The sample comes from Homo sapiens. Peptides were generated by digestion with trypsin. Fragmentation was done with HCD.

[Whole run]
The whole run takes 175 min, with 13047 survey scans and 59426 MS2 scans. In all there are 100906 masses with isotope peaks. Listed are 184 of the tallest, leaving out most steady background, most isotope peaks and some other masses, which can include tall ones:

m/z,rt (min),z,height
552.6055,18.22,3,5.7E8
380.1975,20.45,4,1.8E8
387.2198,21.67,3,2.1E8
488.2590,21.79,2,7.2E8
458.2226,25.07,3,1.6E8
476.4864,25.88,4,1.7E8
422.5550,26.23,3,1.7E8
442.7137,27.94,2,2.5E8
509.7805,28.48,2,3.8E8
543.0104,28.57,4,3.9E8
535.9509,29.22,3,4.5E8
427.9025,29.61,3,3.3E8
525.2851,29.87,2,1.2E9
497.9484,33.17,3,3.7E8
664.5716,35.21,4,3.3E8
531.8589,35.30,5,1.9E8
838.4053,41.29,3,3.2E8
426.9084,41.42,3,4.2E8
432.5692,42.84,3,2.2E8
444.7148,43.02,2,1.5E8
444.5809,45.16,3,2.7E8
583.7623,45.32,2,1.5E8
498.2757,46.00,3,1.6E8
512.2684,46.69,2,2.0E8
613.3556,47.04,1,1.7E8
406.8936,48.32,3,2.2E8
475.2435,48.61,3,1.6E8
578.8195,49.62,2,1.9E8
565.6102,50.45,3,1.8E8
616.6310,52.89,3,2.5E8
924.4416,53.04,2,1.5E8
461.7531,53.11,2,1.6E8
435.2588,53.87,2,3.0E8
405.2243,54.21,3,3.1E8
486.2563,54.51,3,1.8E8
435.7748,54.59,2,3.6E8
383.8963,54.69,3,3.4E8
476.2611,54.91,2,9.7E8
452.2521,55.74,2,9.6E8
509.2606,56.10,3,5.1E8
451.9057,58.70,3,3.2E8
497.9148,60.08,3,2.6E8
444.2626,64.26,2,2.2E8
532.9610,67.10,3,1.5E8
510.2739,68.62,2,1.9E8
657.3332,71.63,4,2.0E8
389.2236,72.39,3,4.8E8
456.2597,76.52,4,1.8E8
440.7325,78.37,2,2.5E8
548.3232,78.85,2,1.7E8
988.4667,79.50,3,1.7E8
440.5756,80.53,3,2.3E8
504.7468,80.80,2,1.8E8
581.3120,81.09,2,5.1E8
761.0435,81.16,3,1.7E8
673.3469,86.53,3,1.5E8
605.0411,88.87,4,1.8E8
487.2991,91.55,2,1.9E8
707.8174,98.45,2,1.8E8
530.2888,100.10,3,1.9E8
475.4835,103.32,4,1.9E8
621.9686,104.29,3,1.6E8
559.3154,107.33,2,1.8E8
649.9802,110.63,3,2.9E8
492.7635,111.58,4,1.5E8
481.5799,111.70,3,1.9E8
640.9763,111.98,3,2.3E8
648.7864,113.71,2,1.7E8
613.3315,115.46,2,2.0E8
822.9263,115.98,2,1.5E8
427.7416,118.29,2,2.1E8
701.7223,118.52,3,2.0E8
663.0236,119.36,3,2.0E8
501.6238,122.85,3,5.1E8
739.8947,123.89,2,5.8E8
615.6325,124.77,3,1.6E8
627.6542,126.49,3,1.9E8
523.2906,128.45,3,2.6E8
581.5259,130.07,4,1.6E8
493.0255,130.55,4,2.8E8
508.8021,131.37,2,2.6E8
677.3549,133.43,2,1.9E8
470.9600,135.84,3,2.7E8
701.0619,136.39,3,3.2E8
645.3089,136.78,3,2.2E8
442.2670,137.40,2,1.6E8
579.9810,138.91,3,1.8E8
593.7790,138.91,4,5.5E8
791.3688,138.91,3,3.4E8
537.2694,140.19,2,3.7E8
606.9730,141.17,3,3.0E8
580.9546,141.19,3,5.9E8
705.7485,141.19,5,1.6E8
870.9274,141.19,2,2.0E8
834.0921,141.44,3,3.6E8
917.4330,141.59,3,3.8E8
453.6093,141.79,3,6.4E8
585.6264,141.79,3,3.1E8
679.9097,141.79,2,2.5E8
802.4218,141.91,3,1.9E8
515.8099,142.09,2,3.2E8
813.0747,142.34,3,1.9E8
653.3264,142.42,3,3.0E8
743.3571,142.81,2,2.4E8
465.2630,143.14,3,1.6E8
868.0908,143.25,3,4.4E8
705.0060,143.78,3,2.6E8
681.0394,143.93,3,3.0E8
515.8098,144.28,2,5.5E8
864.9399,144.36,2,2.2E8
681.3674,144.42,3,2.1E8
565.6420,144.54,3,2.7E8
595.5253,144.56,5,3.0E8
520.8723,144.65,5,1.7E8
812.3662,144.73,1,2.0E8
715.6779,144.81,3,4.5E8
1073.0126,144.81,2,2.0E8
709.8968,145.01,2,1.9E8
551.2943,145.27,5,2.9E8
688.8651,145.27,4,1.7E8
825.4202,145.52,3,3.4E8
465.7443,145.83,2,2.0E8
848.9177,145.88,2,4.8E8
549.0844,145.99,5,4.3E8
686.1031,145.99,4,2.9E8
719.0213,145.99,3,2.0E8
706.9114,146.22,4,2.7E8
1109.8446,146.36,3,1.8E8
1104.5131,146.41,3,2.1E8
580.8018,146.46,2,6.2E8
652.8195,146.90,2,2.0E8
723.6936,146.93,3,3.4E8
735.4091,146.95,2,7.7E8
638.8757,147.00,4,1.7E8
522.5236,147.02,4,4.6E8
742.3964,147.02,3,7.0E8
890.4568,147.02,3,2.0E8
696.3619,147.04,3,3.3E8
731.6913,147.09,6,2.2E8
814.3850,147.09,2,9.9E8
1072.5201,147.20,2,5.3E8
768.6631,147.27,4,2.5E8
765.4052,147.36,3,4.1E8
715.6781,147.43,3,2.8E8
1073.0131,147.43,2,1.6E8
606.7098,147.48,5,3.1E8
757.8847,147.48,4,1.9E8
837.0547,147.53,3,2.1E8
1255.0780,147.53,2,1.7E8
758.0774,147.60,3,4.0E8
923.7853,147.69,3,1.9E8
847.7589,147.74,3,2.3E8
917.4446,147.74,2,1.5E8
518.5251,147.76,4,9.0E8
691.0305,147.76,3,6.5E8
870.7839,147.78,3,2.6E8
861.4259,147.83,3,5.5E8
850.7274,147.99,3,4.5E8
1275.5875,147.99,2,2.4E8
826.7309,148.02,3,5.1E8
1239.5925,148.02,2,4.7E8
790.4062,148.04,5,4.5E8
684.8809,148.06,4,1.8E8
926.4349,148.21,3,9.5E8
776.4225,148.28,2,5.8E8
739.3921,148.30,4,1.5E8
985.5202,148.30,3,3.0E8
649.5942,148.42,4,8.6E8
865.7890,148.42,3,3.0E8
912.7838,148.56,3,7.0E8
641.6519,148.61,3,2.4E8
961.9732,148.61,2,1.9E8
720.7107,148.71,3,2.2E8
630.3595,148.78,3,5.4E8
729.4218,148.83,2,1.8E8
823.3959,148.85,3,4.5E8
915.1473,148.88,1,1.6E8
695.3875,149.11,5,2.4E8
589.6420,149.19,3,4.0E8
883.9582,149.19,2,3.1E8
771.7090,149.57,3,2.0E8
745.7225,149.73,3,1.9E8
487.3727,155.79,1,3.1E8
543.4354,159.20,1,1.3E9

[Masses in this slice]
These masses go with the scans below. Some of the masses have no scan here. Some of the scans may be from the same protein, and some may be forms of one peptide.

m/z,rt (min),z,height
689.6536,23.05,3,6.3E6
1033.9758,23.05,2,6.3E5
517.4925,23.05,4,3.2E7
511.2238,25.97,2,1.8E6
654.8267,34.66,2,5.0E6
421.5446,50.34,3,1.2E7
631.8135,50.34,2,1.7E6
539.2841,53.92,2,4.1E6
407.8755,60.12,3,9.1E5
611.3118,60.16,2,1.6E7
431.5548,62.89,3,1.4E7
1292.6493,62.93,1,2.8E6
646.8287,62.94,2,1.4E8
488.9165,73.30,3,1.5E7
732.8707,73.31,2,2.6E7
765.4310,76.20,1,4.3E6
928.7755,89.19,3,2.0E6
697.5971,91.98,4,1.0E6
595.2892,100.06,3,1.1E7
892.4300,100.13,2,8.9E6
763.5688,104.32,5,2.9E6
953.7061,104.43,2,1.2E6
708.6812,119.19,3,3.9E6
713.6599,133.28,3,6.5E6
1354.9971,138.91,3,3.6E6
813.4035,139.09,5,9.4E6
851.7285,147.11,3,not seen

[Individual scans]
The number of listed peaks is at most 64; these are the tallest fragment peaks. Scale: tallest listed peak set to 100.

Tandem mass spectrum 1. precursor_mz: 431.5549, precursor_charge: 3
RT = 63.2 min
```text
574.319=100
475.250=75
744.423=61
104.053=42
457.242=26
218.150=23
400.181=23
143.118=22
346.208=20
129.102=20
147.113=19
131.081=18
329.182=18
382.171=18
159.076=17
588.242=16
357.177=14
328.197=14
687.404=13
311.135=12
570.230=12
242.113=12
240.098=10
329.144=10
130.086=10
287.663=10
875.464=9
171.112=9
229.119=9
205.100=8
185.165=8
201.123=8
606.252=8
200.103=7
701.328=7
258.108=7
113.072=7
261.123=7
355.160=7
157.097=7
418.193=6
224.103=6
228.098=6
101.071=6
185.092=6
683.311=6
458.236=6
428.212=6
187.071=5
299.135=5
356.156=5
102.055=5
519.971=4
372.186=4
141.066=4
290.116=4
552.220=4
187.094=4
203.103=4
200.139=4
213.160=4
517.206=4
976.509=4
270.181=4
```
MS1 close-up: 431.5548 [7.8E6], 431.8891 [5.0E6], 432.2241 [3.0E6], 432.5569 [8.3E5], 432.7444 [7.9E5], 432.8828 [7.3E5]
Top hit: ASGTTMGLVEQAK
P(correct): 0.99
Next best: -
Annotated peaks:
* 101.071 = imm Q
* 102.055 = imm E
* 104.053 = imm M
* 129.102 = y1-H2O
* 130.086 = y1-NH3
* 131.081 = a2
* 141.066 = b2-H2O
* 143.118 = int GL-CO
* 147.113 = y1
* 159.076 = b2
* 171.112 = int GL
* 185.092 = int TT-H2O
* 185.165 = int LV-CO
* 200.103 = int QA
* 200.139 = y2-H2O
* 201.123 = y2-NH3
* 203.103 = int TT
* 213.160 = int LV
* 218.150 = y2
* 229.119 = int VE
* 240.098 = int EQ-H2O
* 258.108 = int EQ
* 270.181 = int GLV
* 287.663 = y5²⁺
* 290.116 = int TMG
* 299.135 = b4-H2O
* 311.135 = int EQA-H2O
* 328.197 = y3-H2O
* 329.144 = int EQA
* 329.182 = y3-NH3
* 346.208 = y3
* 357.177 = int VEQ
* 400.181 = b5-H2O
* 418.193 = b5
* 428.212 = int VEQA
* 457.242 = y4-H2O
* 475.250 = y4
* 574.319 = y5
* 588.242 = b7-H2O
* 606.252 = b7
* 687.404 = y6
* 701.328 = b8-H2O
* 744.423 = y7
* 875.464 = y8
* 976.509 = y9

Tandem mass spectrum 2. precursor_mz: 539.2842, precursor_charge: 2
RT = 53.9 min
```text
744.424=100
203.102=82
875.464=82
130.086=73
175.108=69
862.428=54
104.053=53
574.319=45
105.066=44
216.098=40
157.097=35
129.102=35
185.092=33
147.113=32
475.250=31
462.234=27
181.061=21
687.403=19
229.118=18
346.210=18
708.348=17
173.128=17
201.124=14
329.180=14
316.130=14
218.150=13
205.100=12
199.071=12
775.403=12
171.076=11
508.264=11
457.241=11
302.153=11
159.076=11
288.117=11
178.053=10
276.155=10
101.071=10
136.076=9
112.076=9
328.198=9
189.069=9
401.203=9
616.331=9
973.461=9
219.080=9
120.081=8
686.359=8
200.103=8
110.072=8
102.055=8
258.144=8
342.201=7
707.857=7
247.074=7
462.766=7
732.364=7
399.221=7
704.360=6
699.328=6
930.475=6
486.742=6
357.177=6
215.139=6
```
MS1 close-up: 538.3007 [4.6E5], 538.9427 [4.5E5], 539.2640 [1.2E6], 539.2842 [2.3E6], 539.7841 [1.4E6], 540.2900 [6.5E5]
Against scan 1, this peptide measures about 215.09 Da lighter. Recurring here: that scan's y1, y2, y3, y4, y5, y6, y7 and y8. Shifted by that mass: that scan's b5 to 203.102 (b2 here).
Top hit: TTMGLVEQAK
P(correct): 0.99
Next best: -
Annotated peaks:
* 101.071 = imm Q
* 102.055 = imm E
* 104.053 = imm M
* 129.102 = y1-H2O
* 130.086 = y1-NH3
* 147.113 = y1
* 175.108 = a2
* 185.092 = b2-H2O
* 189.069 = int MG
* 200.103 = int QA
* 201.124 = y2-NH3
* 203.102 = b2
* 218.150 = y2
* 229.118 = int VE
* 302.153 = int MGL
* 316.130 = b3-H2O
* 328.198 = y3-H2O
* 329.180 = y3-NH3
* 342.201 = int LVE
* 346.210 = y3
* 357.177 = int VEQ
* 399.221 = int GLVE
* 457.241 = y4-H2O
* 475.250 = y4
* 574.319 = y5
* 687.403 = y6
* 704.360 = a7
* 732.364 = b7
* 744.424 = y7
* 875.464 = y8

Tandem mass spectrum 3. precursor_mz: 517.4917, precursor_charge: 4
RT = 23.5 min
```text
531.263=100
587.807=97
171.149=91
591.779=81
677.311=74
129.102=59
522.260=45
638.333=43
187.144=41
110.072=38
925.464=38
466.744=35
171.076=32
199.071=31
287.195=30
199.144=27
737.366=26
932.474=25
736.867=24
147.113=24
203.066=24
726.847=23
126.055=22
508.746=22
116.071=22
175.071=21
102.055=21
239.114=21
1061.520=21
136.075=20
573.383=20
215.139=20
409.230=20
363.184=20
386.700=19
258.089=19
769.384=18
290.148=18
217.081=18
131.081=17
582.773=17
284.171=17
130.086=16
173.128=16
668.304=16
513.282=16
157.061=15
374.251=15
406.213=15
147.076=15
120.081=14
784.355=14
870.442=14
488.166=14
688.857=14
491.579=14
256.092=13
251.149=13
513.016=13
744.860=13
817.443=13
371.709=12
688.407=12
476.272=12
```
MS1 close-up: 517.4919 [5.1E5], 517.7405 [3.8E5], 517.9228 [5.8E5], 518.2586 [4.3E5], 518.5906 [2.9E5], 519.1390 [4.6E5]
Top hit: ESSDSANTTIEDEDAKARK
P(correct): 0.99
Next best: -
Annotated peaks:
* 102.055 = a1
* 129.102 = y1-H2O
* 130.086 = y1-NH3
* 147.113 = y1
* 199.071 = b2-H2O
* 217.081 = b2
* 287.195 = y5²⁺
* 374.251 = y3
* 409.230 = y7²⁺
* 466.744 = y8²⁺
* 488.166 = b5-H2O
* 522.260 = y9-H2O²⁺
* 531.263 = y9²⁺
* 573.383 = y5
* 587.807 = y10²⁺
* 638.333 = y11²⁺
* 688.407 = y6
* 688.857 = y12²⁺
* 736.867 = y13-H2O²⁺
* 737.366 = y13-NH3²⁺
* 817.443 = y7
* 932.474 = y8
* 1061.520 = y9

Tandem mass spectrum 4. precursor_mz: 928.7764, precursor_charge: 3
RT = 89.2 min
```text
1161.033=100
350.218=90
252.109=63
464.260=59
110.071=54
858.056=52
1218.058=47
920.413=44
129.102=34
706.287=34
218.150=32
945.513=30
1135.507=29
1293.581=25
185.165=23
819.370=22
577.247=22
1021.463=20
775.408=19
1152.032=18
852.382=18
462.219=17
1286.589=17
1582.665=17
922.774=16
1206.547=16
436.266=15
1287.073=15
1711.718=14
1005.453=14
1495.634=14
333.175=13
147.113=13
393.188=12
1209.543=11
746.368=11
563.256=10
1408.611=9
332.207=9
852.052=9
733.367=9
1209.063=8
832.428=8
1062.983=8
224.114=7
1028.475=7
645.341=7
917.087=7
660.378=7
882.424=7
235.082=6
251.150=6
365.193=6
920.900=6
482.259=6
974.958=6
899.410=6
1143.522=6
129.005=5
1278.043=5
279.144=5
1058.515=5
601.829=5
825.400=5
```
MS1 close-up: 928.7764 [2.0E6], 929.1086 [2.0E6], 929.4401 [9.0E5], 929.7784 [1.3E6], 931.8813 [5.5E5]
Top hit: VIHNPVDGIKESSDSANTTIEDEDAK
P(correct): 0.99
Next best: -
Annotated peaks:
* 110.071 = imm H
* 129.102 = y1-H2O
* 147.113 = y1
* 185.165 = a2
* 218.150 = y2
* 224.114 = int HN-CO
* 251.150 = int IH
* 252.109 = int HN
* 332.207 = b3-H2O
* 333.175 = y3
* 350.218 = b3
* 365.193 = int IHN
* 436.266 = a4
* 462.219 = y4
* 464.260 = b4
* 482.259 = int PVDGI
* 577.247 = y5
* 601.829 = b11²⁺
* 645.341 = b12²⁺
* 660.378 = b6
* 706.287 = y6
* 746.368 = b14²⁺
* 775.408 = b7
* 819.370 = y7
* 825.400 = b16²⁺
* 832.428 = b8
* 858.056 = y24³⁺
* 882.424 = b17²⁺
* 920.413 = y8
* 922.774 = prec-H2O³⁺
* 945.513 = b9
* 974.958 = b19-NH3²⁺
* 1005.453 = y19²⁺
* 1021.463 = y9
* 1062.983 = y20²⁺
* 1135.507 = y10
* 1152.032 = y22-H2O²⁺
* 1161.033 = y22²⁺
* 1206.547 = y11
* 1209.063 = y23-H2O²⁺
* 1209.543 = y23-NH3²⁺
* 1218.058 = y23²⁺
* 1286.589 = y24²⁺
* 1293.581 = y12
* 1408.611 = y13
* 1495.634 = y14
* 1582.665 = y15
* 1711.718 = y16

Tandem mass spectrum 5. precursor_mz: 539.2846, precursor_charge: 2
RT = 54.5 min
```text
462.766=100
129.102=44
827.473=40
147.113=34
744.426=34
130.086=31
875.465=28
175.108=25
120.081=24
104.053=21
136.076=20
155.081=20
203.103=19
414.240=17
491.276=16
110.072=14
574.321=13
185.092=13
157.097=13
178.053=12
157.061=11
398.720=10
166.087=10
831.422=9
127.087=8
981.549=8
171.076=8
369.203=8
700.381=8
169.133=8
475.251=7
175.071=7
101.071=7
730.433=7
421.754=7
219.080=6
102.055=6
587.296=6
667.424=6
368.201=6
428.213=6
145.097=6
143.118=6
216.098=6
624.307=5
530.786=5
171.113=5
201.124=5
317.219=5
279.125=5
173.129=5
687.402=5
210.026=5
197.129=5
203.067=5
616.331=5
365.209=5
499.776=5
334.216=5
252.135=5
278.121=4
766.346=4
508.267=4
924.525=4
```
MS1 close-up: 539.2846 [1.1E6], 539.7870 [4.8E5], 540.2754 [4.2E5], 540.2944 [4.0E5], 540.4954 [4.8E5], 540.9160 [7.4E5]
Same precursor as scan 2. Recurring here: scan 2's b2, y1, y4, y5, y6, y7 and y8.
Top hit: TTMGLVEQAK
P(correct): 0.99
Next best: -
Annotated peaks:
* 101.071 = imm Q
* 102.055 = imm E
* 104.053 = imm M
* 129.102 = y1-H2O
* 130.086 = y1-NH3
* 147.113 = y1
* 175.108 = a2
* 185.092 = b2-H2O
* 201.124 = y2-NH3
* 203.103 = b2
* 428.213 = int VEQA
* 475.251 = y4
* 574.321 = y5
* 687.402 = y6
* 744.426 = y7
* 875.465 = y8

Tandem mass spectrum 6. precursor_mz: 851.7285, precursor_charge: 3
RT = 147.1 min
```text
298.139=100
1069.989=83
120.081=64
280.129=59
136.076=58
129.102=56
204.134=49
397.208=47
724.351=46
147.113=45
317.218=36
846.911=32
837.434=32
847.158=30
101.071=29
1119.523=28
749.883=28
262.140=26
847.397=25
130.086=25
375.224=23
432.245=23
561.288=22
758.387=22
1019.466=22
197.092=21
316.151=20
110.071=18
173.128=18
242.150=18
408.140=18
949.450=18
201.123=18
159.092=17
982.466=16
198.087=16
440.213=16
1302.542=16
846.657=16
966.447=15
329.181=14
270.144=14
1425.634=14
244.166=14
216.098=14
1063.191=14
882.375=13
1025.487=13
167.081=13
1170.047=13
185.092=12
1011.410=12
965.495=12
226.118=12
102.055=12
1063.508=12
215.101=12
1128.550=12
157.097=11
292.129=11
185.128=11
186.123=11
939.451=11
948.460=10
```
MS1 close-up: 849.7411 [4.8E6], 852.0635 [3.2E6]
Top hit: [Acetyl]-ATTVTC[Carbamidomethyl]TRFTDEYQLYEDIGK
P(correct): 0.99
Next best: -
Annotated peaks:
* 101.071 = imm Q
* 102.055 = imm E
* 120.081 = imm F
* 129.102 = y1-H2O
* 130.086 = y1-NH3
* 136.076 = imm Y
* 147.113 = y1
* 173.128 = int TV-CO
* 186.123 = y2-H2O
* 197.092 = b2-H2O
* 201.123 = int TV
* 204.134 = y2
* 215.101 = b2
* 242.150 = int QL
* 292.129 = int YQ
* 298.139 = b3-H2O
* 316.151 = b3
* 317.218 = y3
* 397.208 = b4-H2O
* 408.140 = int DEY
* 432.245 = y4
* 561.288 = y5
* 724.351 = y6
* 837.434 = y7
* 939.451 = y15²⁺
* 948.460 = y8-NH3
* 965.495 = y8
* 1019.466 = y16²⁺
* 1069.989 = y17²⁺
* 1119.523 = y18²⁺
* 1128.550 = y9
* 1170.047 = y19²⁺
* 1425.634 = b12

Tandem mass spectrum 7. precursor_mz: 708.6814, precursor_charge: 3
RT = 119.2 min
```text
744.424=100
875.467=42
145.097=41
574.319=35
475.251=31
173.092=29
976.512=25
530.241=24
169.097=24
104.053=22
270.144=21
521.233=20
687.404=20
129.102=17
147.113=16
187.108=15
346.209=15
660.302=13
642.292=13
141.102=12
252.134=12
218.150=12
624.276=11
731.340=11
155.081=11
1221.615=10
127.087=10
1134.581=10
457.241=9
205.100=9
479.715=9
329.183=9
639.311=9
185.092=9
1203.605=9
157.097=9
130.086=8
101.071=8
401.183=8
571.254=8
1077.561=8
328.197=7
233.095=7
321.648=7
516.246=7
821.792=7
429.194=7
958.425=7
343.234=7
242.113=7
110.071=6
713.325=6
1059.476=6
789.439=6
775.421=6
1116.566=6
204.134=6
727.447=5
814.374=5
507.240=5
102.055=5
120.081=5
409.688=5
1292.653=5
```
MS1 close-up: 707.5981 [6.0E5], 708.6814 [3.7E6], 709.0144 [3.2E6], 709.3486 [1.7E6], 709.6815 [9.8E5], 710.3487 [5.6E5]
Against scan 1, the neutral mass is about 831.38 Da heavier. Recurring here: that scan's y2, y3, y4, y5, y6, y7, y8 and y9.
Top hit: TAPATMSTAASGTTMGLVEQAK
P(correct): 0.98
Next best: -
Annotated peaks:
* 101.071 = imm Q
* 102.055 = imm E
* 104.053 = imm M
* 129.102 = y1-H2O
* 130.086 = y1-NH3
* 141.102 = int AP-CO
* 145.097 = a2
* 147.113 = y1
* 155.081 = b2-H2O
* 169.097 = int AP
* 173.092 = b2
* 205.100 = int TM-CO
* 218.150 = y2
* 233.095 = int TM
* 252.134 = b3-H2O
* 270.144 = b3
* 328.197 = y3-H2O
* 329.183 = y3-NH3
* 346.209 = y3
* 401.183 = int PATM
* 457.241 = y4-H2O
* 475.251 = y4
* 574.319 = y5
* 642.292 = b7-H2O
* 660.302 = b7
* 687.404 = y6
* 744.424 = y7
* 814.374 = b9-H2O
* 875.467 = y8
* 976.512 = y9
* 1077.561 = y10
* 1116.566 = y11-H2O
* 1134.581 = y11
* 1203.605 = y12-H2O
* 1221.615 = y12
* 1292.653 = y13

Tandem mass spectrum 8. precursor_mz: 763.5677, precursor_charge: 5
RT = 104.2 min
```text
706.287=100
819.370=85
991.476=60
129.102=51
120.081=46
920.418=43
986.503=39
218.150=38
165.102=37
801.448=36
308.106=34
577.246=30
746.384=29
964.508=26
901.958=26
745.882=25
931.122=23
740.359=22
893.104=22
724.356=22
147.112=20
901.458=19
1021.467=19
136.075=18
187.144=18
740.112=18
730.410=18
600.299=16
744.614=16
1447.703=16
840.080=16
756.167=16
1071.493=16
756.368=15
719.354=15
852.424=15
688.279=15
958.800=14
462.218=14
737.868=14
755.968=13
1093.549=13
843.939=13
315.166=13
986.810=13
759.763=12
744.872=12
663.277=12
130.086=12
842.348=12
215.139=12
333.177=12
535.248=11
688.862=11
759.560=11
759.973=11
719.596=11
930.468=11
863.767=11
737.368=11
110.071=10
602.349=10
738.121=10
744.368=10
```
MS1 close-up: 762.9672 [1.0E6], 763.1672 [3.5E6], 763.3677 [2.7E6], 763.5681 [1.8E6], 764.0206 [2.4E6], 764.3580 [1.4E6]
Top hit: ADGVKEPQTTVIHNPVDGIKESSDSANTTIEDEDAK picked at isotope +3
P(correct): 0.75
Next best: ADGVKEPQTTVIHNPVDGIKESSDSAN[Deamidated]TTIEDEDAK picked at isotope +2 (0.15)
The extra dalton could be deamidation or an isotope peak.
Annotated peaks for the first candidate:
* 110.071 = imm H
* 129.102 = y1-H2O
* 130.086 = y1-NH3
* 147.112 = y1
* 187.144 = int TI-CO
* 215.139 = int TI
* 218.150 = y2
* 315.166 = y3-H2O
* 333.177 = y3
* 462.218 = y4
* 577.246 = y5
* 600.299 = b6
* 688.279 = y6-H2O
* 688.862 = b13²⁺
* 706.287 = y6
* 737.368 = b14-NH3²⁺
* 737.868 = b14-NH3²⁺ isotope
* 745.882 = b14²⁺
* 746.384 = b14²⁺ isotope
* 759.560 = prec-NH3⁵⁺
* 759.763 = prec-NH3⁵⁺ isotope
* 819.370 = y7
* 840.080 = b24³⁺
* 843.939 = b16²⁺
* 901.458 = b17²⁺
* 901.958 = b17²⁺ isotope
* 920.418 = y8
* 986.503 = b19²⁺
* 1021.467 = y9

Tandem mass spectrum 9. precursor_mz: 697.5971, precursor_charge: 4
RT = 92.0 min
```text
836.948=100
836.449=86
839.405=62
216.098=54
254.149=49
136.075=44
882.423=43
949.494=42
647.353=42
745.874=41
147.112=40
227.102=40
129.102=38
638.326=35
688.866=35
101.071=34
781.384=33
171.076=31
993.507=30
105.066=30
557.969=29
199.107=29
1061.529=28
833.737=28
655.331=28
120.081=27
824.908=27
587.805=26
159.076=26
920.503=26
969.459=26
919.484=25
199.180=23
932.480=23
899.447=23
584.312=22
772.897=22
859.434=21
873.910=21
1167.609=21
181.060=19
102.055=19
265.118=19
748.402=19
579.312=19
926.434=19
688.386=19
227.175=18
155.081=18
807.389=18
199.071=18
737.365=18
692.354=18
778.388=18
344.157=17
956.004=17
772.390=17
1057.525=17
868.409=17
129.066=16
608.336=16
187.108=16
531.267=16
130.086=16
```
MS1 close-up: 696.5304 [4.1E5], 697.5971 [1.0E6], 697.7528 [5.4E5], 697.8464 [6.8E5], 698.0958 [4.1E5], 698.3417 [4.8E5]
Relative to scan 3, the neutral mass is about 720.42 Da heavier. The peaks in common include that scan's y1, y8, y9, y9²⁺, y10²⁺ and y11²⁺.
Top hit: GTLPPAALESSDSANTTIEDEDAKARK
P(correct): 0.99
Next best: -
Annotated peaks:
* 102.055 = imm E
* 129.102 = y1-H2O
* 130.086 = y1-NH3
* 147.112 = y1
* 159.076 = b2
* 254.149 = b3-H2O
* 531.267 = y9²⁺
* 579.312 = int PPAALE
* 587.805 = y10²⁺
* 608.336 = b7
* 638.326 = y11²⁺
* 737.365 = y13-NH3²⁺
* 745.874 = y13²⁺
* 772.390 = y14-H2O²⁺
* 772.897 = y14-H2O²⁺ isotope
* 781.384 = y14²⁺
* 824.908 = y15²⁺
* 839.405 = y24³⁺
* 873.910 = y16-NH3²⁺
* 882.423 = y16²⁺
* 919.484 = b10-H2O
* 932.480 = y8
* 969.459 = y18²⁺
* 1061.529 = y9

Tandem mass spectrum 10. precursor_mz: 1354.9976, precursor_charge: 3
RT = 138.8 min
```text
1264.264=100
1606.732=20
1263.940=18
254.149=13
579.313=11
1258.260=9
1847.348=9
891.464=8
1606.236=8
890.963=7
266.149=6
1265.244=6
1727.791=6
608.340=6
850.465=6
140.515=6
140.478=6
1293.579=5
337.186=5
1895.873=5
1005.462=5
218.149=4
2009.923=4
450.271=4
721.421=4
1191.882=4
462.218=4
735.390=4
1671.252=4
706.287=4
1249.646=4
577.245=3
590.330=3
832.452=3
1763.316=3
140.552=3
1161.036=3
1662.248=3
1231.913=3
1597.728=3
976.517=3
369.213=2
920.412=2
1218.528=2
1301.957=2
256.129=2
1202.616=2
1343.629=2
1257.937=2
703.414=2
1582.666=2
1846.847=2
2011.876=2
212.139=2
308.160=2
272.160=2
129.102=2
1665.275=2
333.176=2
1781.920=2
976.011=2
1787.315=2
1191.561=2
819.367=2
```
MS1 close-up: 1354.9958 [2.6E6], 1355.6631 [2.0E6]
Top hit: GTLPPAALEPQTTVIHN[Deamidated]PVDGIKESSDSANTTIEDEDAK picked at isotope +1
P(correct): 0.80
Next best: GTLPPAALEPQ[Deamidated]TTVIHNPVDGIKESSDSANTTIEDEDAK picked at isotope +1 (0.05)
Annotated peaks for the first candidate:
* 129.102 = y1-H2O
* 218.149 = y2
* 254.149 = b3-H2O
* 266.149 = int PPA
* 272.160 = b3
* 333.176 = y3
* 337.186 = int PPAA
* 369.213 = b4
* 450.271 = int PPAAL
* 462.218 = y4
* 577.245 = y5
* 579.313 = int PPAALE
* 590.330 = b7-H2O
* 608.340 = b7
* 703.414 = b8-H2O
* 706.287 = y6
* 721.421 = b8
* 819.367 = y7
* 832.452 = b9-H2O
* 850.465 = b9
* 920.412 = y8
* 1005.462 = y19²⁺
* 1161.036 = y22²⁺
* 1218.528 = y23²⁺
* 1293.579 = y12
* 1343.629 = y25²⁺
* 1582.666 = y15
* 1597.728 = y30-H2O²⁺
* 1606.732 = y30²⁺
* 1662.248 = y31-H2O²⁺
* 1671.252 = y31²⁺
* 1727.791 = y32²⁺
* 1763.316 = y33²⁺
* 1847.348 = y35²⁺
* 1895.873 = y36²⁺
* 2009.923 = y19

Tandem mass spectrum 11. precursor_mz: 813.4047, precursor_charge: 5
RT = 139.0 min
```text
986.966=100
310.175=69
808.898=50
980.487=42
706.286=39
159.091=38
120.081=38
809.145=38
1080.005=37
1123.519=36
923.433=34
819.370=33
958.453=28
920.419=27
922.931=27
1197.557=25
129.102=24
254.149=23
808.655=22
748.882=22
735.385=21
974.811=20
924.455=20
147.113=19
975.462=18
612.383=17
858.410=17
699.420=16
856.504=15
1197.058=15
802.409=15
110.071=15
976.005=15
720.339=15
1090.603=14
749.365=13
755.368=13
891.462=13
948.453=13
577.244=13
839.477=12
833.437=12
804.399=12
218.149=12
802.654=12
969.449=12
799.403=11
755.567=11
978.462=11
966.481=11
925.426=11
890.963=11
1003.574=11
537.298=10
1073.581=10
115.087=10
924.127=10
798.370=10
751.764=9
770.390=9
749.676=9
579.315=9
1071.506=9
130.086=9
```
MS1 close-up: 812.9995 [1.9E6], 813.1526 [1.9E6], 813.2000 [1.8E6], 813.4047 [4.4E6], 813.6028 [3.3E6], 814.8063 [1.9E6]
Top hit: GTLPPAALEPQTTVIHNPVDGIKESSDSANTTIEDEDAK picked at isotope +2
P(correct): 0.55
Next best: -
Annotated peaks:
* 110.071 = imm H
* 129.102 = y1-H2O
* 130.086 = y1-NH3
* 147.113 = y1
* 218.149 = y2
* 254.149 = b3-H2O
* 537.298 = b6
* 577.244 = y5
* 706.286 = y6
* 819.370 = y7
* 920.419 = y8

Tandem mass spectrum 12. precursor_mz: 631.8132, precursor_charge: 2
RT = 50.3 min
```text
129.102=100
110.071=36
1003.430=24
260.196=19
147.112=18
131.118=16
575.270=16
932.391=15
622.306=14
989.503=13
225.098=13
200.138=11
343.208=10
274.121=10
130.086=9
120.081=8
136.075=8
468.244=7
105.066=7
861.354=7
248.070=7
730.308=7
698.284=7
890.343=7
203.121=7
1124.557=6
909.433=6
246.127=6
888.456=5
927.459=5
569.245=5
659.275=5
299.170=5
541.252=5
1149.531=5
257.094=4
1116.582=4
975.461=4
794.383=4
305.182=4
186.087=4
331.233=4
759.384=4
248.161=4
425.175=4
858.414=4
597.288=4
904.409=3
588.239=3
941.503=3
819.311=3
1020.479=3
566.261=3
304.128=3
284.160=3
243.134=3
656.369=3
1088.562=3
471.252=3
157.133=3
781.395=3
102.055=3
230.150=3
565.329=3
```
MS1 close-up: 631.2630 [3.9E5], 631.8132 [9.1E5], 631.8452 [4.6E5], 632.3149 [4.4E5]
Top hit: LC[Carbamidomethyl]TGHEYAAKI
P(correct): 0.99
Next best: -
Annotated peaks:
* 102.055 = imm E
* 110.071 = imm H
* 136.075 = imm Y
* 246.127 = a2
* 260.196 = y2
* 274.121 = b2
* 331.233 = y3
* 425.175 = int TGHE
* 541.252 = a5
* 565.329 = y5
* 566.261 = b10²⁺
* 569.245 = b5
* 575.270 = y10²⁺
* 698.284 = b6
* 861.354 = b7
* 888.456 = y8
* 932.391 = b8
* 989.503 = y9
* 1003.430 = b9
* 1149.531 = y10

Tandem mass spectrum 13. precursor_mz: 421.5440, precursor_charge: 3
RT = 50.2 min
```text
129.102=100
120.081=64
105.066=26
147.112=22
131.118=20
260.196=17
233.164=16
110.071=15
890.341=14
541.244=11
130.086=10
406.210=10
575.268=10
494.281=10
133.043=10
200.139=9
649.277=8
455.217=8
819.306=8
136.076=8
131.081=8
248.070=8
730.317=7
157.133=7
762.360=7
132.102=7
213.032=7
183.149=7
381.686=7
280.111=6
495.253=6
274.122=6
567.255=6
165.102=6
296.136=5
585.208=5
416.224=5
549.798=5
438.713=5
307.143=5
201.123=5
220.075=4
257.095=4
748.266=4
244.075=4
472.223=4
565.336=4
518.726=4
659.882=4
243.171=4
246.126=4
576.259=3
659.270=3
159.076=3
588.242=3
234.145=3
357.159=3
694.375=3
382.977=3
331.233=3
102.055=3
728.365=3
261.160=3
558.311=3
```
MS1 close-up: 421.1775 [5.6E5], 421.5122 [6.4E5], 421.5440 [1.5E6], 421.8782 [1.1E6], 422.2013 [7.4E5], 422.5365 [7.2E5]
Same neutral mass as scan 12, at another charge and at about the same time. Shared peaks include that scan's b2, y2, y3, y5 and y10²⁺.
Top hit: LC[Carbamidomethyl]TGHEYAAKI
P(correct): 0.98
Next best: -
Annotated peaks:
* 102.055 = imm E
* 110.071 = imm H
* 132.102 = y1
* 133.043 = imm C(cam)
* 136.076 = imm Y
* 243.171 = y2-NH3
* 246.126 = a2
* 260.196 = y2
* 274.122 = b2
* 331.233 = y3
* 357.159 = b3-H2O
* 416.224 = y7²⁺
* 495.253 = y9²⁺
* 565.336 = y5
* 575.268 = y10²⁺
* 694.375 = y6

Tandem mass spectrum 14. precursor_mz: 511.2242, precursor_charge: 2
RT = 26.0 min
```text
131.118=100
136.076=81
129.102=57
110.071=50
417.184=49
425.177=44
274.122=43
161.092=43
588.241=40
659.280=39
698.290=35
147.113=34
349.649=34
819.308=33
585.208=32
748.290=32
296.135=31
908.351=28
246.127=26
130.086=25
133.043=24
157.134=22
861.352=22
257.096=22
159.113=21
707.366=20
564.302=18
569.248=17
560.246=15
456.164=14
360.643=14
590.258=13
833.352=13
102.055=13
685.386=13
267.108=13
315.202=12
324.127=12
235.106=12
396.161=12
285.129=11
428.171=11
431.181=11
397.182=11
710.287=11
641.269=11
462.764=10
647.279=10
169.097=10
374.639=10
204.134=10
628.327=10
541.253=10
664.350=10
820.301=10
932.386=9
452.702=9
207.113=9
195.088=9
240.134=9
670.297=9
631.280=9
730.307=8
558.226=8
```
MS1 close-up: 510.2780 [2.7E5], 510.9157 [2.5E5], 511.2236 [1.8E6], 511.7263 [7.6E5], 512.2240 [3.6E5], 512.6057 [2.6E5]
Relative to scan 12, this peptide measures about 241.18 Da lighter. Shared peaks include scan 12's b2, b5, b6, b7 and b8. Moved by the same mass: that scan's y8 to 647.279 (y6 here), y10 to 908.351 (y8 here).
Top hit: LC[Carbamidomethyl]TGHEYAA
P(correct): 0.99
Next best: -
Annotated peaks:
* 102.055 = imm E
* 110.071 = imm H
* 133.043 = imm C(cam)
* 136.076 = imm Y
* 161.092 = y2
* 246.127 = a2
* 274.122 = b2
* 285.129 = b5²⁺
* 296.135 = int TGH
* 324.127 = int GHE
* 349.649 = b6²⁺
* 425.177 = int TGHE
* 431.181 = b7²⁺
* 456.164 = int C[Carbamidomethyl]TGH
* 541.253 = a5
* 569.248 = b5
* 590.258 = y5
* 647.279 = y6
* 670.297 = a6
* 698.290 = b6
* 730.307 = y7-H2O
* 861.352 = b7
* 908.351 = y8
* 932.386 = b8

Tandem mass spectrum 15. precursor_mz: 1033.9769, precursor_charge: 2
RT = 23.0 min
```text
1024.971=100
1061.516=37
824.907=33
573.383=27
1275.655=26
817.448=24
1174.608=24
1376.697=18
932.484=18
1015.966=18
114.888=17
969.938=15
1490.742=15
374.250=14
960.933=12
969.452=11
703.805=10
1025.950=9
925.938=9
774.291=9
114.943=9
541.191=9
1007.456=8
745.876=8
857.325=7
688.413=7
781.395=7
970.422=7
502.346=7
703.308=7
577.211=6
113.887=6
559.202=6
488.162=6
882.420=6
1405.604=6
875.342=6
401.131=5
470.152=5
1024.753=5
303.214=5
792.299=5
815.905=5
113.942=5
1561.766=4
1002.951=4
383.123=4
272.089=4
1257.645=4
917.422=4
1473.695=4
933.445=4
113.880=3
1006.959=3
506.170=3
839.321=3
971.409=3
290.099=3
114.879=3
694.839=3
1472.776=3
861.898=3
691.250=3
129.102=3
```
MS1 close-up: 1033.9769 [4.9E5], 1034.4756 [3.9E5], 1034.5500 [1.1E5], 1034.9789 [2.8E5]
Same neutral mass as scan 3, in a different charge state and at about the same time. Recurring here: scan 3's y3, y5, y6, y7, y8 and y9.
Top hit: ESSDSANTTIEDEDAKARK
P(correct): 0.99
Next best: -
Annotated peaks:
* 129.102 = y1-H2O
* 272.089 = int SSD-H2O
* 290.099 = int SSD
* 303.214 = y2
* 374.250 = y3
* 401.131 = b4-H2O
* 488.162 = b5-H2O
* 502.346 = y4
* 506.170 = b5
* 559.202 = b6-H2O
* 573.383 = y5
* 577.211 = b6
* 688.413 = y6
* 691.250 = b7
* 745.876 = y13²⁺
* 774.291 = b8-H2O
* 781.395 = y14²⁺
* 792.299 = b8
* 815.905 = y15-H2O²⁺
* 817.448 = y7
* 824.907 = y15²⁺
* 875.342 = b9-H2O
* 882.420 = y16²⁺
* 917.422 = y17-NH3²⁺
* 925.938 = y17²⁺
* 932.484 = y8
* 960.933 = b18²⁺
* 969.452 = y18²⁺
* 1024.971 = prec-H2O²⁺
* 1061.516 = y9
* 1174.608 = y10
* 1257.645 = y11-H2O
* 1275.655 = y11
* 1376.697 = y12
* 1473.695 = y13-NH3
* 1490.742 = y13
* 1561.766 = y14

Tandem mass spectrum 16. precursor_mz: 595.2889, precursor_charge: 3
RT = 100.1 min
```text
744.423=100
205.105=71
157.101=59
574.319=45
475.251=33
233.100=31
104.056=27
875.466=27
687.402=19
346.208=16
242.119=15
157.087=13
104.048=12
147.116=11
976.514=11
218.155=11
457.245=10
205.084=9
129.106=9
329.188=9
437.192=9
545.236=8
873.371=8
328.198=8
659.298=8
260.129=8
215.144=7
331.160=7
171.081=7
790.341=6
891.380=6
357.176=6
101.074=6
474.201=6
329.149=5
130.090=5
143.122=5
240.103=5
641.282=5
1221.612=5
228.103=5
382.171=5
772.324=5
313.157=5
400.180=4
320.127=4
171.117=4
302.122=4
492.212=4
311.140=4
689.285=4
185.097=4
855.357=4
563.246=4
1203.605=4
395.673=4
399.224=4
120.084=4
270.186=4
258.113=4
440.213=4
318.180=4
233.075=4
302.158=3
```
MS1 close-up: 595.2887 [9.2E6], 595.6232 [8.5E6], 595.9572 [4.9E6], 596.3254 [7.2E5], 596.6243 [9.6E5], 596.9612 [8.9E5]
Against scan 7, this peptide measures about 340.18 Da lighter. Shared peaks include that scan's y3, y4, y5, y6, y7, y8, y9 and y12. Shifted by that mass: scan 7's b7 to 320.127 (b3 here).
Top hit: TMSTAASGTTMGLVEQAK
P(correct): 0.99
Next best: -
Annotated peaks:
* 320.127 = b3
* 328.198 = y3-H2O
* 331.160 = int STAA
* 346.208 = y3
* 357.176 = int VEQ
* 399.224 = int GLVE
* 457.245 = y4-H2O
* 474.201 = b5-H2O
* 475.251 = y4
* 492.212 = b5
* 545.236 = b6-H2O
* 563.246 = b6
* 574.319 = y5
* 687.402 = y6
* 689.285 = b8-H2O
* 744.423 = y7
* 790.341 = b9-H2O
* 875.466 = y8
* 891.380 = b10-H2O
* 976.514 = y9
* 1203.605 = y12-H2O
* 1221.612 = y12

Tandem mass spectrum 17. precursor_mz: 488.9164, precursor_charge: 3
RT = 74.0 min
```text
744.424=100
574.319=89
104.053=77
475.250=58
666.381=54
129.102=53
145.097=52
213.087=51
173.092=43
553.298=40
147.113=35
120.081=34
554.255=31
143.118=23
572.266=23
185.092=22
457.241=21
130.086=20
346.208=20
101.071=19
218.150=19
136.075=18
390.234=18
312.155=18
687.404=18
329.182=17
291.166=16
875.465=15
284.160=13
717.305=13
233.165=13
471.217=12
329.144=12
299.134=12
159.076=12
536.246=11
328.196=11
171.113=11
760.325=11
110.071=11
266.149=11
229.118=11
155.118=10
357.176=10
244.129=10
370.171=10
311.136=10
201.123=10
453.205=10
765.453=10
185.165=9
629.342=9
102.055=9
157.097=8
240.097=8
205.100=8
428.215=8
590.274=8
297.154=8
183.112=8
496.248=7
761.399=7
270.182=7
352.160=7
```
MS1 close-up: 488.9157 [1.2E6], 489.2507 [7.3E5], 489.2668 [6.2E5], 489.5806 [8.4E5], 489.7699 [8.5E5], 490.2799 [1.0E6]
Compared with scan 1, this peptide measures about 172.08 Da heavier. The peaks in common include scan 1's y1, y2, y3, y4, y5, y6, y7 and y8. Shifted by that mass: scan 1's b5 to 590.274 (b7 here).
Top hit: TAASGTTMGLVEQAK
P(correct): 0.99
Next best: -
Annotated peaks:
* 101.071 = imm Q
* 102.055 = imm E
* 104.053 = imm M
* 129.102 = y1-H2O
* 130.086 = y1-NH3
* 143.118 = int GL-CO
* 145.097 = a2
* 147.113 = y1
* 159.076 = int AS
* 171.113 = int GL
* 173.092 = b2
* 201.123 = y2-NH3
* 218.150 = y2
* 229.118 = int VE
* 244.129 = b3
* 270.182 = int GLV
* 311.136 = int EQA-H2O
* 328.196 = y3-H2O
* 329.144 = int EQA
* 329.182 = y3-NH3
* 346.208 = y3
* 357.176 = int VEQ
* 370.171 = b5-H2O
* 428.215 = int VEQA
* 457.241 = y4-H2O
* 471.217 = b6-H2O
* 475.250 = y4
* 572.266 = b7-H2O
* 574.319 = y5
* 590.274 = b7
* 687.404 = y6
* 744.424 = y7
* 760.325 = b9-H2O
* 875.465 = y8

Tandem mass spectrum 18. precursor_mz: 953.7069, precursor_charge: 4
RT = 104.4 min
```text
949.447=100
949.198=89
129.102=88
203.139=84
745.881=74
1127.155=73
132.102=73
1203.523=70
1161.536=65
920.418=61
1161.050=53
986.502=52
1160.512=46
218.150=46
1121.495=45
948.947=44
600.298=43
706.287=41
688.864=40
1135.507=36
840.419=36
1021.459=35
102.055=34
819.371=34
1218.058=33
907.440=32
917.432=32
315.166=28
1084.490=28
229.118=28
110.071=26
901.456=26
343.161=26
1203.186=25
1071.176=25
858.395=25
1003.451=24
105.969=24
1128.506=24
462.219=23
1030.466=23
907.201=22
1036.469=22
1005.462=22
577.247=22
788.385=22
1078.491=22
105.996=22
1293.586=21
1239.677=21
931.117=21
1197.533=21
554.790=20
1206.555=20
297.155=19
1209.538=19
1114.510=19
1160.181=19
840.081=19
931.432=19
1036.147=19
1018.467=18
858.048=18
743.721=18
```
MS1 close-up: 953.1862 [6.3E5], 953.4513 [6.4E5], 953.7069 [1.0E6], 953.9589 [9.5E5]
Top hit: ADGVKEPQTTVIHNPVDGIKESSDSANTTIEDEDAK picked at isotope +1
P(correct): 0.99
Next best: -
Annotated peaks:
* 102.055 = imm E
* 110.071 = imm H
* 129.102 = y1-H2O
* 218.150 = y2
* 315.166 = y3-H2O
* 343.161 = b4
* 462.219 = y4
* 554.790 = b11-H2O²⁺
* 577.247 = y5
* 600.298 = b6
* 688.864 = b13²⁺
* 706.287 = y6
* 743.721 = b21³⁺
* 745.881 = b14²⁺
* 819.371 = y7
* 840.081 = b24³⁺
* 840.419 = b24³⁺ isotope
* 858.048 = y24³⁺
* 901.456 = b17²⁺
* 920.418 = y8
* 948.947 = prec-H2O⁴⁺
* 949.198 = prec-NH3⁴⁺
* 949.447 = prec-NH3⁴⁺ isotope
* 986.502 = b19²⁺
* 1003.451 = y9-H2O
* 1005.462 = y19²⁺
* 1021.459 = y9
* 1071.176 = y30³⁺
* 1135.507 = y10
* 1206.555 = y11
* 1209.538 = y23-NH3²⁺
* 1218.058 = y23²⁺
* 1293.586 = y12

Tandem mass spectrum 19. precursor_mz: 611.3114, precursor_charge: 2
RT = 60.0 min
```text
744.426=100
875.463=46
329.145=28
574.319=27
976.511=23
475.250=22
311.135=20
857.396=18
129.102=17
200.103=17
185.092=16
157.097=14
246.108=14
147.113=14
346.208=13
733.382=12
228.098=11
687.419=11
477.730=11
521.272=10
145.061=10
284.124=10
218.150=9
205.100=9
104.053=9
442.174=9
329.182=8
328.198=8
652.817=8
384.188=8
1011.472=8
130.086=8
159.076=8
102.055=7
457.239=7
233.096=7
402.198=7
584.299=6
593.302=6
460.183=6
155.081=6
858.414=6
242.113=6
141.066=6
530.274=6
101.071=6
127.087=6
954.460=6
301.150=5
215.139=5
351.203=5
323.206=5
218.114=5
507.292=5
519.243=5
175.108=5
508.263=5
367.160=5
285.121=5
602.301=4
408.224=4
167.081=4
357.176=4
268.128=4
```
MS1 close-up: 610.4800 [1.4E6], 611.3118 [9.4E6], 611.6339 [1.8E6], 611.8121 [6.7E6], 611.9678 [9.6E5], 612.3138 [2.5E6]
Against scan 1, the neutral mass is about 71.03 Da lighter. Recurring here: scan 1's y1, y2, y3, y4, y5, y7, y8 and y9.
Top hit: SGTTMGLVEQAK
P(correct): 0.99
Next best: -
Annotated peaks:
* 101.071 = imm Q
* 102.055 = imm E
* 104.053 = imm M
* 129.102 = y1-H2O
* 130.086 = y1-NH3
* 141.066 = int GT-H2O
* 145.061 = b2
* 147.113 = y1
* 159.076 = int GT
* 200.103 = int QA
* 205.100 = int TM-CO
* 218.114 = a3
* 218.150 = y2
* 228.098 = b3-H2O
* 233.096 = int TM
* 246.108 = b3
* 328.198 = y3-H2O
* 329.145 = b4-H2O
* 329.182 = y3-NH3
* 346.208 = y3
* 357.176 = int VEQ
* 457.239 = y4-H2O
* 460.183 = b5-H2O
* 475.250 = y4
* 530.274 = y10-H2O²⁺
* 574.319 = y5
* 602.301 = prec-H2O²⁺
* 744.426 = y7
* 875.463 = y8
* 976.511 = y9

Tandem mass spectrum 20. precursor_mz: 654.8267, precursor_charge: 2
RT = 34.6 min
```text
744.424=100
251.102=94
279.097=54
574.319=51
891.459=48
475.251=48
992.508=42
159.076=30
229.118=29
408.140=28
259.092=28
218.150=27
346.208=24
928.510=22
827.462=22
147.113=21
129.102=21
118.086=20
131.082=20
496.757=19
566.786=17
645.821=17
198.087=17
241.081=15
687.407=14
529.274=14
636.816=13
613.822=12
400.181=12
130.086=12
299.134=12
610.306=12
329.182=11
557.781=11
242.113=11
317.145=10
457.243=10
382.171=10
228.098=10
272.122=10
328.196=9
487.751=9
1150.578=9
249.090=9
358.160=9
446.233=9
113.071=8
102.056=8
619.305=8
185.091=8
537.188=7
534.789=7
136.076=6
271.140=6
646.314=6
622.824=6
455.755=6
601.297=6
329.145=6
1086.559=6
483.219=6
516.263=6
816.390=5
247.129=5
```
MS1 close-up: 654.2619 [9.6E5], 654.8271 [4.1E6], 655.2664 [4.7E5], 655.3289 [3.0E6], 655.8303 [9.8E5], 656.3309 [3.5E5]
Relative to scan 1, this peptide measures about 16.00 Da heavier. The peaks in common include scan 1's b2, y1, y2, y3, y4, y5, y6 and y7. Moved by the same mass: scan 1's y8 to 891.459, y9 to 992.508.
Top hit: ASGTTM[Oxidation]GLVEQAK
P(correct): 0.99
Next best: -
Annotated peaks:
* 102.056 = imm E
* 129.102 = y1-H2O
* 130.086 = y1-NH3
* 131.082 = a2
* 147.113 = y1
* 159.076 = b2
* 198.087 = b3-H2O
* 218.150 = y2
* 229.118 = int VE
* 249.090 = int TM[Oxidation]
* 299.134 = b4-H2O
* 317.145 = b4
* 328.196 = y3-H2O
* 329.145 = int EQA
* 329.182 = y3-NH3
* 346.208 = y3
* 400.181 = b5-H2O
* 446.233 = y8²⁺
* 457.243 = y4-H2O
* 475.251 = y4
* 487.751 = y9-H2O²⁺
* 496.757 = y9²⁺
* 566.786 = y11-H2O²⁺
* 574.319 = y5
* 610.306 = y12-H2O²⁺
* 619.305 = y12²⁺
* 622.824 = prec-CH4SO²⁺
* 645.821 = prec-H2O²⁺
* 646.314 = prec-NH3²⁺
* 687.407 = y6
* 744.424 = y7
* 816.390 = b9-H2O
* 827.462 = y8-CH4SO
* 891.459 = y8
* 928.510 = y9-CH4SO
* 992.508 = y9
* 1150.578 = y11

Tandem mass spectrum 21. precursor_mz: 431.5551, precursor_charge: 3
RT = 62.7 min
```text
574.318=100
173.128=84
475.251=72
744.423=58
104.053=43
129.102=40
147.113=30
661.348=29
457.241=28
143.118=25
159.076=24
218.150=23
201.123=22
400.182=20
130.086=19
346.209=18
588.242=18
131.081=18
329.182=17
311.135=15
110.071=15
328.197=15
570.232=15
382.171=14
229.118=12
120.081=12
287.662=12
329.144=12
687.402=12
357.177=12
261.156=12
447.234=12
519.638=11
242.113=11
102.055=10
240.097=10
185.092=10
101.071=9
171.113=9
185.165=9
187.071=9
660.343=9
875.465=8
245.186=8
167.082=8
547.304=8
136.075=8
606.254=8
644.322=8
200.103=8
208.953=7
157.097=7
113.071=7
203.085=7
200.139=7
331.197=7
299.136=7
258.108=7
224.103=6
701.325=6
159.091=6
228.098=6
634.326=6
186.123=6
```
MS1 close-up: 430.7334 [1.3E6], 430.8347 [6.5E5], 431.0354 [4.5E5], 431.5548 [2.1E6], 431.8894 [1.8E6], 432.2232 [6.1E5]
Same precursor as scan 1. The peaks in common include that scan's y2, y3, y4, y5, y5²⁺, y6, y7 and y8.
Top hit: ASGTTMGLVEQAK
P(correct): 0.99
Next best: -
Annotated peaks:
* 101.071 = imm Q
* 102.055 = imm E
* 104.053 = imm M
* 129.102 = y1-H2O
* 130.086 = y1-NH3
* 131.081 = a2
* 143.118 = int GL-CO
* 147.113 = y1
* 159.076 = b2
* 171.113 = int GL
* 200.103 = int QA
* 200.139 = y2-H2O
* 201.123 = y2-NH3
* 218.150 = y2
* 229.118 = int VE
* 240.097 = int EQ-H2O
* 258.108 = int EQ
* 287.662 = y5²⁺
* 299.136 = b4-H2O
* 311.135 = int EQA-H2O
* 328.197 = y3-H2O
* 329.144 = int EQA
* 329.182 = y3-NH3
* 346.209 = y3
* 357.177 = int VEQ
* 400.182 = b5-H2O
* 457.241 = y4-H2O
* 475.251 = y4
* 574.318 = y5
* 588.242 = b7-H2O
* 606.254 = b7
* 687.402 = y6
* 701.325 = b8-H2O
* 744.423 = y7
* 875.465 = y8

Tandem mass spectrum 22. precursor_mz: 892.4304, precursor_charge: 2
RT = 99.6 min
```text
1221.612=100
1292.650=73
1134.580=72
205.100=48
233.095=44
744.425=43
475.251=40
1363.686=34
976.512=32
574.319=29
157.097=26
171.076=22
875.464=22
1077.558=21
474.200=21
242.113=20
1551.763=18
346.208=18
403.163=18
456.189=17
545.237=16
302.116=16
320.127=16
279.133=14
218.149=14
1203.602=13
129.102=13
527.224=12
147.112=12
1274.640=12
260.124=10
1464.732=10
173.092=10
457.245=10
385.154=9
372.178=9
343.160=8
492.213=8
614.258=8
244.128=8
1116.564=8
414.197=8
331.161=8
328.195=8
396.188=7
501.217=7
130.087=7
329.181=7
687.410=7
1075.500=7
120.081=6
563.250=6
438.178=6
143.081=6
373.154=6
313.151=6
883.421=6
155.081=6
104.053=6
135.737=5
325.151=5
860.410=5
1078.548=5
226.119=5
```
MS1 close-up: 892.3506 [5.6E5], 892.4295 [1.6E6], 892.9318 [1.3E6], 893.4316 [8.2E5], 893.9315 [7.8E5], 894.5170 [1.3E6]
The same neutral mass as scan 16, at another charge and at about the same time. The peaks in common include scan 16's b6, y3, y4, y5, y7, y8, y9 and y12.
Top hit: TMSTAASGTTMGLVEQAK
P(correct): 0.99
Next best: -
Annotated peaks:
* 104.053 = imm M
* 129.102 = y1-H2O
* 130.087 = y1-NH3
* 143.081 = int AA
* 147.112 = y1
* 155.081 = int TA-H2O
* 173.092 = int TA
* 205.100 = a2
* 218.149 = y2
* 226.119 = int TAA-H2O
* 233.095 = b2
* 242.113 = int STA-H2O
* 244.128 = int TAA
* 260.124 = int STA
* 302.116 = b3-H2O
* 320.127 = b3
* 328.195 = y3-H2O
* 329.181 = y3-NH3
* 331.161 = int STAA
* 346.208 = y3
* 403.163 = b4-H2O
* 457.245 = y4-H2O
* 474.200 = b5-H2O
* 475.251 = y4
* 492.213 = b5
* 545.237 = b6-H2O
* 563.250 = b6
* 574.319 = y5
* 744.425 = y7
* 875.464 = y8
* 883.421 = prec-H2O²⁺
* 976.512 = y9
* 1077.558 = y10
* 1116.564 = y11-H2O
* 1134.580 = y11
* 1203.602 = y12-H2O
* 1221.612 = y12
* 1274.640 = y13-H2O
* 1292.650 = y13
* 1363.686 = y14
* 1464.732 = y15
* 1551.763 = y16

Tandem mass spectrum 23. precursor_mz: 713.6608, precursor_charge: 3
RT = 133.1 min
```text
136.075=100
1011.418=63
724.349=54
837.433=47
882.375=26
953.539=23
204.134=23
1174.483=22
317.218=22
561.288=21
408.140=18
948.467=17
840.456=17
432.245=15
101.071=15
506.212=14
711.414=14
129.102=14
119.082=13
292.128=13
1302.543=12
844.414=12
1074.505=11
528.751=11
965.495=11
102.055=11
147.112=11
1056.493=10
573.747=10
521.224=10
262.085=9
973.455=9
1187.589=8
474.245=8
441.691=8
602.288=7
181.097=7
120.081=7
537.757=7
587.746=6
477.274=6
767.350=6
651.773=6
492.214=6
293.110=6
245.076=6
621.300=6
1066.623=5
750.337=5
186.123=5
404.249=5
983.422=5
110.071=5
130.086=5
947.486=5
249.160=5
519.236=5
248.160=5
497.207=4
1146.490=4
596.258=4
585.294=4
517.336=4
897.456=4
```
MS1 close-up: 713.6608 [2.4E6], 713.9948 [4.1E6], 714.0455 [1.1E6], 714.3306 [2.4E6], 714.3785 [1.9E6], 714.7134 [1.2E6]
Against scan 6, the neutral mass is about 414.20 Da lighter. Recurring here: that scan's y1, y2, y3, y4, y5, y6, y7 and y8. Moved by the same mass: scan 6's b12 to 1011.418 (b8 here).
Top hit: TC[Carbamidomethyl]TRFTDEYQLYEDIGK
P(correct): 0.99
Next best: -
Annotated peaks:
* 101.071 = imm Q
* 102.055 = imm E
* 120.081 = imm F
* 129.102 = y1-H2O
* 130.086 = y1-NH3
* 136.075 = imm Y
* 147.112 = y1
* 186.123 = y2-H2O
* 204.134 = y2
* 245.076 = int DE
* 262.085 = b2
* 292.128 = int YQ
* 293.110 = int EY
* 317.218 = y3
* 408.140 = int DEY
* 432.245 = y4
* 441.691 = b7²⁺
* 474.245 = y8-H2O²⁺
* 497.207 = b8-H2O²⁺
* 506.212 = b8²⁺
* 519.236 = b4
* 521.224 = int LYED
* 561.288 = y5
* 587.746 = b9²⁺
* 651.773 = b10²⁺
* 724.349 = y6
* 767.350 = b6
* 837.433 = y7
* 882.375 = b7
* 947.486 = y8-H2O
* 948.467 = y8-NH3
* 965.495 = y8
* 983.422 = a8
* 1011.418 = b8
* 1146.490 = a9
* 1174.483 = b9
* 1302.543 = b10

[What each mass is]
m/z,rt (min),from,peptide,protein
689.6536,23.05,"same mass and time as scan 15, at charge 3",ESSDSANTTIEDEDAKARK,a variant or close relative of CAMK2B
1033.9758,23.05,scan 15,ESSDSANTTIEDEDAKARK,a variant or close relative of CAMK2B
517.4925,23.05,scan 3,ESSDSANTTIEDEDAKARK,a variant or close relative of CAMK2B
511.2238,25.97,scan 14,LC[Carbamidomethyl]TGHEYAA,CAMK2B
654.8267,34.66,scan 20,ASGTTM[Oxidation]GLVEQAK,CAMK2B
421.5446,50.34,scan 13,LC[Carbamidomethyl]TGHEYAAKI,CAMK2B
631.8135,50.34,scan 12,LC[Carbamidomethyl]TGHEYAAKI,CAMK2B
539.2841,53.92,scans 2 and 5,TTMGLVEQAK,CAMK2B
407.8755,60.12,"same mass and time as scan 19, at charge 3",SGTTMGLVEQAK,CAMK2B
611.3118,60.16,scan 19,SGTTMGLVEQAK,CAMK2B
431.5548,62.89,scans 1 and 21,ASGTTMGLVEQAK,CAMK2B
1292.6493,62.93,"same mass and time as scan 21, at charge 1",ASGTTMGLVEQAK,CAMK2B
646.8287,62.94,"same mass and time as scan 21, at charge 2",ASGTTMGLVEQAK,CAMK2B
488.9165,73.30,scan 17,TAASGTTMGLVEQAK,CAMK2B
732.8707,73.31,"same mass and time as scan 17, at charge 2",TAASGTTMGLVEQAK,CAMK2B
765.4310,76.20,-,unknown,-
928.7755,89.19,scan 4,VIHNPVDGIKESSDSANTTIEDEDAK,CAMK2B
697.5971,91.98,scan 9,GTLPPAALESSDSANTTIEDEDAKARK,a variant or close relative of CAMK2B
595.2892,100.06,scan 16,TMSTAASGTTMGLVEQAK,CAMK2B
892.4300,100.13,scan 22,TMSTAASGTTMGLVEQAK,CAMK2B
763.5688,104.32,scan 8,ADGVKEPQTTVIHNPVDGIKESSDSANTTIEDEDAK picked at isotope +3 (uncertain),a variant or close relative of CAMK2B
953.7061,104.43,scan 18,ADGVKEPQTTVIHNPVDGIKESSDSANTTIEDEDAK picked at isotope +1,a variant or close relative of CAMK2B
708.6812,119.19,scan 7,TAPATMSTAASGTTMGLVEQAK,CAMK2B
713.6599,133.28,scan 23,TC[Carbamidomethyl]TRFTDEYQLYEDIGK,CAMK2B
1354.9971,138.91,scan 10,GTLPPAALEPQTTVIHN[Deamidated]PVDGIKESSDSANTTIEDEDAK picked at isotope +1 (uncertain),CAMK2B
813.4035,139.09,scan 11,GTLPPAALEPQTTVIHNPVDGIKESSDSANTTIEDEDAK picked at isotope +2 (uncertain),"CAMK2B, if the peptide is right"
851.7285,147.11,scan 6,[Acetyl]-ATTVTC[Carbamidomethyl]TRFTDEYQLYEDIGK,CAMK2B

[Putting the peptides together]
- Scans 1, 2, 3, 4, 5, 6, 7, 8, 9, 10, 12, 13, 14, 15, 16, 17, 18, 19, 20, 21, 22 and 23: 15 peptides of Calcium/calmodulin-dependent protein kinase type II subunit beta (CAMK2B, Q13554) or of its close relatives. Scan 11 may belong here too.